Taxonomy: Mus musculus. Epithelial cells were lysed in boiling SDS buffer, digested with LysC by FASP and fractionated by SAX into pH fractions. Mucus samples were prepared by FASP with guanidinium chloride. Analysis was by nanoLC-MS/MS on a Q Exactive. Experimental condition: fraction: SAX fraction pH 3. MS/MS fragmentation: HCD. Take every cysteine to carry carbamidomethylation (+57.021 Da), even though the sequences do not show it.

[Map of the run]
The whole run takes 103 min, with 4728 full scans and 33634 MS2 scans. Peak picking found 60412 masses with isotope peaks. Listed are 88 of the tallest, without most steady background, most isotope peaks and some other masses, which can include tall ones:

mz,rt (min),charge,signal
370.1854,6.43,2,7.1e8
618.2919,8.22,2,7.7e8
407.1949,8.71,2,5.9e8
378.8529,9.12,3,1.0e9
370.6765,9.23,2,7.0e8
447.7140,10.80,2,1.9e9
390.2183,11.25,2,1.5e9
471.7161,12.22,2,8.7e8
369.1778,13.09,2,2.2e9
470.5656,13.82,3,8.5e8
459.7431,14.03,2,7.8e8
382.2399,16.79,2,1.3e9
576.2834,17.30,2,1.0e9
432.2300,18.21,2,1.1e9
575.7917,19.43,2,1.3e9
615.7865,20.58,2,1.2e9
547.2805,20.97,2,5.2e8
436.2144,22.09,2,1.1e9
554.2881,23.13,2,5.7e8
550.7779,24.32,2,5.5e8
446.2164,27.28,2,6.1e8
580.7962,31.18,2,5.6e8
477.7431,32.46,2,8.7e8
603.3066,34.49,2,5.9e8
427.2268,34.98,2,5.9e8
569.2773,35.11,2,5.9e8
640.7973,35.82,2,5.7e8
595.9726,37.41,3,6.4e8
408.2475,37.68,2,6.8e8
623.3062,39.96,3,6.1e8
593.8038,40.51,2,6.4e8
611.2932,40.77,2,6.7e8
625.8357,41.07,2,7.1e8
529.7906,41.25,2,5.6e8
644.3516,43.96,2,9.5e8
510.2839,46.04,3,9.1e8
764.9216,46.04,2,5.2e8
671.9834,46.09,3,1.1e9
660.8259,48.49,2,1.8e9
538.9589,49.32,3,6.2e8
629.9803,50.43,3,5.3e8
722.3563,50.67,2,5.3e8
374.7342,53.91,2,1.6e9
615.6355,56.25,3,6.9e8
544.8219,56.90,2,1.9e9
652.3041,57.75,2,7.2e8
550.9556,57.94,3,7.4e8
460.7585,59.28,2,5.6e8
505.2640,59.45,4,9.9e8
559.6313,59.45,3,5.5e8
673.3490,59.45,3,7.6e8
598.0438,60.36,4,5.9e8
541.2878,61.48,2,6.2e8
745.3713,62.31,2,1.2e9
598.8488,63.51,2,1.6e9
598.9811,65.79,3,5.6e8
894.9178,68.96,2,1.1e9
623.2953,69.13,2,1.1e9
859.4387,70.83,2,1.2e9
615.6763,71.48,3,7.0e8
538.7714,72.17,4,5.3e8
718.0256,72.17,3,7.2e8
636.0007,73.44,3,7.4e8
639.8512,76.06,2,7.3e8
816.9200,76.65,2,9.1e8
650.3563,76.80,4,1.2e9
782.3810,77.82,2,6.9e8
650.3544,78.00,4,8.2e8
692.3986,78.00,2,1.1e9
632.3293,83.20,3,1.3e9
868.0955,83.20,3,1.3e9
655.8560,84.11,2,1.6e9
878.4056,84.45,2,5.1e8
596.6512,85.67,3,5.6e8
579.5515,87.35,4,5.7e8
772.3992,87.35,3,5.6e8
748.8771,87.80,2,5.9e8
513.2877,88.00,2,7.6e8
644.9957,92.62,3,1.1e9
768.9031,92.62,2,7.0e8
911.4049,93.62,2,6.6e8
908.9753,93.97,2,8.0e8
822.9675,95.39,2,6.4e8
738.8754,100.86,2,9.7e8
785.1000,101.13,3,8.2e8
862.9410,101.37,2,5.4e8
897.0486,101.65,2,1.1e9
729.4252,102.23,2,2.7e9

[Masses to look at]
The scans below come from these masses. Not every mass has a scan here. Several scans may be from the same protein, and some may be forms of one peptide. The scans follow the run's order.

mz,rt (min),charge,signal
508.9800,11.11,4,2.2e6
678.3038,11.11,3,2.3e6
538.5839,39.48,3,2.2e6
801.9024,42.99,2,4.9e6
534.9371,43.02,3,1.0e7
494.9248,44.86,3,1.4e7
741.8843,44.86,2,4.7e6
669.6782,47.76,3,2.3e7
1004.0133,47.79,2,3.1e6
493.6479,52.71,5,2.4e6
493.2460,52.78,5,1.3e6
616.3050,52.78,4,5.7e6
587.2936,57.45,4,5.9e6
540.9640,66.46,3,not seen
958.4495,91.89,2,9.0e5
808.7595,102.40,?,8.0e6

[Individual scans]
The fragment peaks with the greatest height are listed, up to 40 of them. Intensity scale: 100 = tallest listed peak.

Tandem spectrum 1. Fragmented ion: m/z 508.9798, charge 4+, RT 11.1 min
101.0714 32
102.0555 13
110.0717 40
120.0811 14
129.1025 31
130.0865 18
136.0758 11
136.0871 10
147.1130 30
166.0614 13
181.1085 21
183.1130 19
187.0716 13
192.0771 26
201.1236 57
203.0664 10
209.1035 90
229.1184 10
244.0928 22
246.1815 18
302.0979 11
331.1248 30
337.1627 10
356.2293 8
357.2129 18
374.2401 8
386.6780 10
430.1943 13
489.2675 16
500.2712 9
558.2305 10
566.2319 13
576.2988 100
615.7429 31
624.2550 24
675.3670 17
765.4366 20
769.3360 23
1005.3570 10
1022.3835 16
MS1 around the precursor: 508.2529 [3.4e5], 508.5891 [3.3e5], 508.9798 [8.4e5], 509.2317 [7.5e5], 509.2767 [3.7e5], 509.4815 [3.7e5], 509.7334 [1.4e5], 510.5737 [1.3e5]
Proposed peptides: {"AHQDNPHEGEDQVSDQVK": "99%"}
From: Max-like protein X (Mlx, O08609)
Identified fragments: {"101.0714": "imm(Q)", "102.0555": "imm(E)", "110.0717": "imm(H)", "129.1025": "y(1)-H2O", "130.0865": "y(1)-NH3", "147.1130": "y(1)", "181.1085": "a(2)", "187.0716": "internal-EG", "203.0664": "internal-SD", "209.1035": "b(2)", "244.0928": "internal-QD", "246.1815": "y(2)", "302.0979": "internal-GED", "331.1248": "internal-SDQ", "337.1627": "b(3)", "356.2293": "y(3)-H2O", "357.2129": "y(3)-NH3", "374.2401": "y(3)", "430.1943": "internal-DQVS", "489.2675": "y(4)", "558.2305": "b(10) 2+", "566.2319": "b(5)", "576.2988": "y(5)", "615.7429": "b(11) 2+", "675.3670": "y(6)"}

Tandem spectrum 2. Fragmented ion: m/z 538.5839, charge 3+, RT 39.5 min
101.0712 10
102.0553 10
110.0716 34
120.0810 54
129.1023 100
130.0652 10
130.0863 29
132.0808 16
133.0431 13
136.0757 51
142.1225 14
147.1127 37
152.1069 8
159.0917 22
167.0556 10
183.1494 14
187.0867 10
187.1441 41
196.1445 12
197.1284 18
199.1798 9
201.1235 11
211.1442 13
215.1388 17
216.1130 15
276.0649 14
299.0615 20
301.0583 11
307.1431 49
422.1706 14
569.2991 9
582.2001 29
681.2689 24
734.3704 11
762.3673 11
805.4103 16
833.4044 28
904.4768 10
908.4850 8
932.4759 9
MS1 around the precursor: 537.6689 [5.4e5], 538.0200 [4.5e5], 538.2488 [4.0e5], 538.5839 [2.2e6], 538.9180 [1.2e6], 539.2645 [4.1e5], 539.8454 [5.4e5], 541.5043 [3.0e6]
Proposed peptides: {"GWQRAYAVVCDCK with an M+1 precursor": "99%"}
From: Serine/threonine-protein kinase MRCK beta (Cdc42bpb, Q7TT50)
Identified fragments: {"101.0712": "imm(Q)", "129.1023": "y(1)-H2O", "130.0863": "y(1)-NH3", "133.0431": "imm(C(cam))", "136.0757": "imm(Y)", "147.1127": "y(1)", "159.0917": "imm(W)", "216.1130": "a(2)", "307.1431": "y(2)", "422.1706": "y(3)", "582.2001": "y(4)", "681.2689": "y(5)", "734.3704": "a(6)", "762.3673": "b(6)", "805.4103": "a(7)", "833.4044": "b(7)", "904.4768": "a(8)", "932.4759": "b(8)"}

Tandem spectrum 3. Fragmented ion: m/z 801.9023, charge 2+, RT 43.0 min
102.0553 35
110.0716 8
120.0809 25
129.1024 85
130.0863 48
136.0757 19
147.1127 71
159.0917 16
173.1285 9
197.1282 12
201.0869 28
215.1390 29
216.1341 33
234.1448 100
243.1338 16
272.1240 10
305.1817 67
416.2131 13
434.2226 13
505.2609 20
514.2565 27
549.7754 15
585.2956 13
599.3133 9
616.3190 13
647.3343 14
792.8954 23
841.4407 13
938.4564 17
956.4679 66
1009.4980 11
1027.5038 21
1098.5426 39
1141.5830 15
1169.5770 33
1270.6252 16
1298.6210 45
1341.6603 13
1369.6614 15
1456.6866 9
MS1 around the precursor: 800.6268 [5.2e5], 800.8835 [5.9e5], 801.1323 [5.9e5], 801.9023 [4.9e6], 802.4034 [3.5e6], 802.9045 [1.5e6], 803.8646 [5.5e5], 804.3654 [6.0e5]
Proposed peptides: {"ELEARLEDAAAEASK": "99%"}
From: Serine/threonine-protein kinase MRCK beta (Cdc42bpb, Q7TT50)
Identified fragments: {"102.0553": "a(1)", "129.1024": "y(1)-H2O", "130.0863": "y(1)-NH3", "147.1127": "y(1)", "201.0869": "internal-EA", "215.1390": "a(2)", "216.1341": "y(2)-H2O", "234.1448": "y(2)", "243.1338": "b(2)", "272.1240": "internal-AAE", "305.1817": "y(3)", "416.2131": "y(4)-H2O", "434.2226": "y(4)", "505.2609": "y(5)", "514.2565": "b(9) 2+", "549.7754": "b(10) 2+", "585.2956": "b(11) 2+", "599.3133": "b(5)", "616.3190": "y(12) 2+", "647.3343": "y(7)", "792.8954": "parent-H2O 2+", "841.4407": "b(7)", "938.4564": "b(8)-H2O", "956.4679": "b(8)", "1009.4980": "b(9)-H2O", "1027.5038": "b(9)", "1098.5426": "b(10)", "1141.5830": "a(11)", "1169.5770": "b(11)", "1270.6252": "a(12)", "1298.6210": "b(12)", "1341.6603": "a(13)", "1369.6614": "b(13)", "1456.6866": "b(14)"}

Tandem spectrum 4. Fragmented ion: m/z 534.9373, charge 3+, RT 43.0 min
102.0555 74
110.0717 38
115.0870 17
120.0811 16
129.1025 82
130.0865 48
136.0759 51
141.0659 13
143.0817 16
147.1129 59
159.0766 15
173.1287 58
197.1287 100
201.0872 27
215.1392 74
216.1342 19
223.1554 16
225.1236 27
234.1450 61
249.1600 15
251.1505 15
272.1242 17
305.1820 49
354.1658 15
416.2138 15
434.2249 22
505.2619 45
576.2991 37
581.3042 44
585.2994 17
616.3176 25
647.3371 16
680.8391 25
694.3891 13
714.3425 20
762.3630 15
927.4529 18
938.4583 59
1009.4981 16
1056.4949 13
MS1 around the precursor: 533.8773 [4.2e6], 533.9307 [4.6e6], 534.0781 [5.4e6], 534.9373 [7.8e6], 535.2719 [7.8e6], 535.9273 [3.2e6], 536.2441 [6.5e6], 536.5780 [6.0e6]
The same neutral mass as scan 3, in a different charge state and at about the same time. Recurring here: that scan's b(11) 2+, y(1), y(2), y(3), y(4), y(5), y(7) and y(12) 2+.
Proposed peptides: {"ELEARLEDAAAEASK": "99%"}
From: Serine/threonine-protein kinase MRCK beta (Cdc42bpb, Q7TT50)
Identified fragments: {"102.0555": "a(1)", "115.0870": "internal-AA-CO", "129.1025": "y(1)-H2O", "130.0865": "y(1)-NH3", "141.0659": "internal-AS-H2O", "143.0817": "internal-AA", "147.1129": "y(1)", "159.0766": "internal-AS", "201.0872": "internal-EA", "215.1392": "a(2)", "216.1342": "y(2)-H2O", "225.1236": "b(2)-H2O", "234.1450": "y(2)", "272.1242": "internal-AAE", "305.1820": "y(3)", "354.1658": "b(3)-H2O", "416.2138": "y(4)-H2O", "434.2249": "y(4)", "505.2619": "y(5)", "576.2991": "y(6)", "581.3042": "b(5)-H2O", "585.2994": "b(11) 2+", "616.3176": "y(12) 2+", "647.3371": "y(7)", "680.8391": "y(13) 2+", "694.3891": "b(6)-H2O", "762.3630": "y(8)", "938.4583": "b(8)-H2O", "1009.4981": "b(9)-H2O"}

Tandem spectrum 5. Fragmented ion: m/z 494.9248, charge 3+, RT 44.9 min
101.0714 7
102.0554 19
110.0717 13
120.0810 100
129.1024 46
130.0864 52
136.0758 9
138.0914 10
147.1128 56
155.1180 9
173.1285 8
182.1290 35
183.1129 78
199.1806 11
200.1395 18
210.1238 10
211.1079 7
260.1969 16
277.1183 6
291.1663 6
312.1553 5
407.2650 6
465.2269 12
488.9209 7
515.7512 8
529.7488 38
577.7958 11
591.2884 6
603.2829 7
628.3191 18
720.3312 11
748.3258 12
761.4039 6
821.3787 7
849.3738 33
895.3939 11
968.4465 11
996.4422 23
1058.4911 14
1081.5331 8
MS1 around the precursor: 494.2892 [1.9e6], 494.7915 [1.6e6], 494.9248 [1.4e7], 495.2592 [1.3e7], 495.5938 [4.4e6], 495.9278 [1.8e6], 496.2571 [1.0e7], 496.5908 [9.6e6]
Proposed peptides: {"QVTGRFEEEFIK": "90%"}
From: Sorting nexin-9 (Snx9, Q91VH2)
Identified fragments: {"101.0714": "a(1)", "102.0554": "imm(E)", "120.0810": "imm(F)", "129.1024": "y(1)-H2O", "130.0864": "y(1)-NH3", "147.1128": "y(1)", "200.1395": "a(2)", "210.1238": "b(2)-H2O", "211.1079": "b(2)-NH3", "260.1969": "y(2)", "277.1183": "internal-FE", "312.1553": "b(3)-NH3", "407.2650": "y(3)", "465.2269": "b(8)-H2O 2+", "488.9209": "parent-H2O 3+", "529.7488": "b(9)-H2O 2+", "577.7958": "y(9) 2+", "603.2829": "b(10)-H2O 2+", "628.3191": "y(10) 2+", "1058.4911": "b(9)-H2O"}

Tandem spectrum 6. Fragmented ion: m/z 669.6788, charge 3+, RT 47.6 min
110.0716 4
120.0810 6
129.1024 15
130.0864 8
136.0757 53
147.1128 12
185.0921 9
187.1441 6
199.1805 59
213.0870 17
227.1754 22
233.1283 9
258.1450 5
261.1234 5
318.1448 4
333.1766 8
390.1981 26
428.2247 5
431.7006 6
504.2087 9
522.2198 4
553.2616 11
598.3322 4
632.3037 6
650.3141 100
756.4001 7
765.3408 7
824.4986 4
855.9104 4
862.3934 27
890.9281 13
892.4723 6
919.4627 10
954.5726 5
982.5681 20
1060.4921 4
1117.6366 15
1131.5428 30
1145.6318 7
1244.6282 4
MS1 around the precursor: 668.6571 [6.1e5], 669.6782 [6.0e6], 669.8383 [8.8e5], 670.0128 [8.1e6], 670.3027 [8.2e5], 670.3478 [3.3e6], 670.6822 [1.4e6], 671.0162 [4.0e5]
Proposed peptides: {"LLAAERAVTGYPDPYGGEK": "99%"}
From: Epiplakin (Eppk1, Q8R0W0)
Identified fragments: {"129.1024": "y(1)-H2O", "130.0864": "y(1)-NH3", "136.0757": "imm(Y)", "147.1128": "y(1)", "185.0921": "internal-PD-CO", "199.1805": "a(2)", "213.0870": "internal-PD", "227.1754": "b(2)", "233.1283": "internal-YP-CO", "258.1450": "y(2)-H2O", "261.1234": "internal-YP", "318.1448": "internal-GYP", "333.1766": "y(3)", "390.1981": "y(4)", "428.2247": "internal-AAER", "431.7006": "y(8) 2+", "504.2087": "internal-PYGGE", "553.2616": "y(5)", "632.3037": "y(6)-H2O", "650.3141": "y(6)", "765.3408": "y(7)", "824.4986": "b(8)", "862.3934": "y(8)", "890.9281": "y(17) 2+", "954.5726": "a(10)", "982.5681": "b(10)", "1117.6366": "a(11)", "1145.6318": "b(11)"}

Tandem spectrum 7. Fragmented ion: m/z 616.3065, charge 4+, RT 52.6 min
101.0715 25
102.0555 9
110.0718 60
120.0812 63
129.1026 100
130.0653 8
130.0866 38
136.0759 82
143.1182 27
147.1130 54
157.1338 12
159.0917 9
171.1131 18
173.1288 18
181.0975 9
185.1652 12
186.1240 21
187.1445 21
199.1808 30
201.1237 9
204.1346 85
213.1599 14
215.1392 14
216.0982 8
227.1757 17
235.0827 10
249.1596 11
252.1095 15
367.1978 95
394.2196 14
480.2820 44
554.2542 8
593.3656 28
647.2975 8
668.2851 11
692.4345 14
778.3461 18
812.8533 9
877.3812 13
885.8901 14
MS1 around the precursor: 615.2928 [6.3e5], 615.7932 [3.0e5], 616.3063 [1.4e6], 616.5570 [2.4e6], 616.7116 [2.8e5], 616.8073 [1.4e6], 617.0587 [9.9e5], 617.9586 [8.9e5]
Proposed peptides: {"VANHMDGFQRHFDSQVIIYGK": "99%"}
From: Phosphatidylinositol-3-phosphatase SAC1 (Sacm1l, Q9EP69)
Identified fragments: {"101.0715": "imm(Q)", "110.0718": "imm(H)", "120.0812": "imm(F)", "129.1026": "y(1)-H2O", "130.0866": "y(1)-NH3", "136.0759": "imm(Y)", "143.1182": "a(2)", "147.1130": "y(1)", "171.1131": "b(2)", "185.1652": "internal-VI-CO", "186.1240": "y(2)-H2O", "199.1808": "internal-II-CO", "204.1346": "y(2)", "213.1599": "internal-VI", "216.0982": "internal-SQ", "227.1757": "internal-II", "252.1095": "internal-NH", "367.1978": "y(3)", "480.2820": "y(4)", "593.3656": "y(5)", "647.2975": "b(11) 2+", "668.2851": "b(6)", "692.4345": "y(6)", "778.3461": "b(13) 2+", "812.8533": "b(14)-H2O 2+", "877.3812": "b(15)-NH3 2+", "885.8901": "b(15) 2+"}

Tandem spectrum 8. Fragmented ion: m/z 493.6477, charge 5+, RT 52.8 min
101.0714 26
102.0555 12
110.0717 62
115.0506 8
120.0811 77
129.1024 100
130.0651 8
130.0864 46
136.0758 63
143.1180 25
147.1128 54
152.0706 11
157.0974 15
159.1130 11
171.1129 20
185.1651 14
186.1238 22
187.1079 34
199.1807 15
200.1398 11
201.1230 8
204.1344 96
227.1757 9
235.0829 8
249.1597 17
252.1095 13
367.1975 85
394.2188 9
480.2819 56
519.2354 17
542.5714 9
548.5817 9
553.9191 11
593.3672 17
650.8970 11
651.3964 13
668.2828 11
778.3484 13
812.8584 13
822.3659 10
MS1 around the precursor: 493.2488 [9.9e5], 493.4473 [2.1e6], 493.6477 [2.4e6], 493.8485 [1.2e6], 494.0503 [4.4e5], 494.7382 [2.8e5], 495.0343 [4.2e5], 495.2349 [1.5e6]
Proposed peptides: {"VANHMDGFQRHFDSQVIIYGK with an M+2 precursor": "90%"}
From: Phosphatidylinositol-3-phosphatase SAC1 (Sacm1l, Q9EP69)
Identified fragments: {"101.0714": "imm(Q)", "110.0717": "imm(H)", "120.0811": "imm(F)", "129.1024": "y(1)-H2O", "130.0864": "y(1)-NH3", "136.0758": "imm(Y)", "143.1180": "a(2)", "147.1128": "y(1)", "171.1129": "b(2)", "186.1238": "y(2)-H2O", "187.1079": "y(2)-NH3", "199.1807": "internal-II-CO", "204.1344": "y(2)", "227.1757": "internal-II", "252.1095": "internal-NH", "367.1975": "y(3)", "480.2819": "y(4)", "519.2354": "b(13) 3+", "593.3672": "y(5)", "668.2828": "b(6)", "778.3484": "b(13) 2+", "812.8584": "b(14)-H2O 2+"}

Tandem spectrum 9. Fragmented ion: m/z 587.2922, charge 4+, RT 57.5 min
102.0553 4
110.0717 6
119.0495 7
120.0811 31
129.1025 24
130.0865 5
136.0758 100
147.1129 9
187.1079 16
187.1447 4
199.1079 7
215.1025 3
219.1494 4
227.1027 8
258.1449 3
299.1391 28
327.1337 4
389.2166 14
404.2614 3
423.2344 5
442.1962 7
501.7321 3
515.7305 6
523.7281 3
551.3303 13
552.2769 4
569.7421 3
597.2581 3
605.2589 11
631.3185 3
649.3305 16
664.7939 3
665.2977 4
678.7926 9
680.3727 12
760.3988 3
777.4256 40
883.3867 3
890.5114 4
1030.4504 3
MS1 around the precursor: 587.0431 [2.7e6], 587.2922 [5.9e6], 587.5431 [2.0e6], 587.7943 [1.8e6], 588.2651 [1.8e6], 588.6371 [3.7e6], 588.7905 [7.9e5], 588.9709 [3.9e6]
Proposed peptides: {"YYNSDMHRAAFVLPEFTRK with an M+1 precursor": "99%"}
From: Spermidine synthase (Srm, Q64674)
Identified fragments: {"102.0553": "imm(E)", "110.0717": "imm(H)", "120.0811": "imm(F)", "129.1025": "y(1)-H2O", "130.0865": "y(1)-NH3", "136.0758": "imm(Y)", "147.1129": "y(1)", "199.1079": "internal-PE-CO", "227.1027": "internal-PE", "299.1391": "a(2)", "327.1337": "b(2)", "389.2166": "y(6) 2+", "404.2614": "y(3)", "551.3303": "y(4)", "569.7421": "b(9) 2+", "605.2589": "b(10) 2+", "631.3185": "internal-PEFTR", "678.7926": "b(11) 2+", "680.3727": "y(5)", "760.3988": "y(6)-NH3", "777.4256": "y(6)", "890.5114": "y(7)"}

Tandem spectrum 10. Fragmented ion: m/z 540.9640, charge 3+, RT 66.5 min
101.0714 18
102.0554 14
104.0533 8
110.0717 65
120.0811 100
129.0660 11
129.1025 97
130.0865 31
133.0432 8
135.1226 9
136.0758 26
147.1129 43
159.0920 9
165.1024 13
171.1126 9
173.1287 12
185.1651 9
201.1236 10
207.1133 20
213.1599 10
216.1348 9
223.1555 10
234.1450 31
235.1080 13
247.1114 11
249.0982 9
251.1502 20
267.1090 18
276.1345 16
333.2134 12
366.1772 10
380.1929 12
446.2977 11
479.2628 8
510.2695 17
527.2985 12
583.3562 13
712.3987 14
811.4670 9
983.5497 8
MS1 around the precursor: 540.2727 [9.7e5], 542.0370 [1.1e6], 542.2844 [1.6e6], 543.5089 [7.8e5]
Proposed peptides: {"KSFFQATVEHLVSK": "99%"}
From: Epiplakin (Eppk1, Q8R0W0)
Identified fragments: {"101.0714": "imm(Q)", "102.0554": "imm(E)", "110.0717": "imm(H)", "120.0811": "imm(F)", "129.1025": "y(1)-H2O", "130.0865": "y(1)-NH3", "147.1129": "y(1)", "173.1287": "internal-TV-CO", "185.1651": "internal-LV-CO", "201.1236": "internal-TV", "207.1133": "internal-SF-CO", "213.1599": "internal-LV", "216.1348": "b(2)", "223.1555": "internal-HL-CO", "234.1450": "y(2)", "235.1080": "internal-SF", "249.0982": "internal-EH-H2O", "251.1502": "internal-HL", "267.1090": "internal-EH", "276.1345": "internal-FQ", "333.2134": "y(3)", "366.1772": "internal-VEH", "380.1929": "internal-EHL", "446.2977": "y(4)", "479.2628": "internal-VEHL", "510.2695": "b(4)", "583.3562": "y(5)", "712.3987": "y(6)", "811.4670": "y(7)", "983.5497": "y(9)"}

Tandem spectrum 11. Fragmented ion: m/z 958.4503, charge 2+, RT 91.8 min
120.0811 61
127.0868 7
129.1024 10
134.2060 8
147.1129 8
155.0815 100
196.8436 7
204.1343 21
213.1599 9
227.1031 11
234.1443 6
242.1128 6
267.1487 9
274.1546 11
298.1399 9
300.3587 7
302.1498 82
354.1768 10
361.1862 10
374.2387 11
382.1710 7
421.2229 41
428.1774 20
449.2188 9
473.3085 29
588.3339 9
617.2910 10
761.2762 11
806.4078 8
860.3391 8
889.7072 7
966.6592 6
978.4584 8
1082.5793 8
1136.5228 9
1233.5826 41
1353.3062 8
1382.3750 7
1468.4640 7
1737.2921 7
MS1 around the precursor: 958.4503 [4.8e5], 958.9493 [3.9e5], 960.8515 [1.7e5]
Proposed peptides: {"FSPGFFPGTGDMSDVGLGK": "99%"}
From: Histone deacetylase 8 (Hdac8, Q8VH37)
Identified fragments: {"120.0811": "imm(F)", "129.1024": "y(1)-H2O", "147.1129": "y(1)", "204.1343": "y(2)", "242.1128": "internal-SPG", "302.1498": "internal-PGF", "374.2387": "y(4)", "428.1774": "internal-PGTGD", "449.2188": "internal-PGFF", "473.3085": "y(5)", "588.3339": "y(6)", "617.2910": "y(13) 2+", "806.4078": "y(8)", "978.4584": "y(10)", "1136.5228": "y(12)", "1233.5826": "y(13)"}

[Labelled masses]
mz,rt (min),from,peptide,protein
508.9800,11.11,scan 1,AHQDNPHEGEDQVSDQVK,Mlx
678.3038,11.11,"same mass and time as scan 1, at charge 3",AHQDNPHEGEDQVSDQVK,Mlx
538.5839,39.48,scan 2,GWQRAYAVVCDCK with an M+1 precursor,Cdc42bpb
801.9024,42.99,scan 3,ELEARLEDAAAEASK,Cdc42bpb
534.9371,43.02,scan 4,ELEARLEDAAAEASK,Cdc42bpb
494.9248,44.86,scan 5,QVTGRFEEEFIK,Snx9
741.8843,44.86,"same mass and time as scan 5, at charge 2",QVTGRFEEEFIK,Snx9
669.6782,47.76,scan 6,LLAAERAVTGYPDPYGGEK,Eppk1
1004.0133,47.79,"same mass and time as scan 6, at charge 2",LLAAERAVTGYPDPYGGEK,Eppk1
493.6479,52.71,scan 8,VANHMDGFQRHFDSQVIIYGK with an M+2 precursor,Sacm1l
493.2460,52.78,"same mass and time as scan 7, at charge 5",VANHMDGFQRHFDSQVIIYGK,Sacm1l
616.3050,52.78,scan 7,VANHMDGFQRHFDSQVIIYGK,Sacm1l
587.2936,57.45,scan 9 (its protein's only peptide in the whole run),YYNSDMHRAAFVLPEFTRK with an M+1 precursor,Srm (rests on one peptide)
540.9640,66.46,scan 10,KSFFQATVEHLVSK,Eppk1
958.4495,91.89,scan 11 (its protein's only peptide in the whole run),FSPGFFPGTGDMSDVGLGK,Hdac8 (rests on one peptide)
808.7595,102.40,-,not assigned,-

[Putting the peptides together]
- Scans 2, 3 and 4: 2 peptides of Serine/threonine-protein kinase MRCK beta (Cdc42bpb, Q7TT50). These scans cover residues 628-642 and 1114-1126 of its 1713 residues.
- Scans 6 and 10: 2 peptides of Epiplakin (Eppk1, Q8R0W0). These scans cover residues 119-137 and 306-319 of its 6548 residues.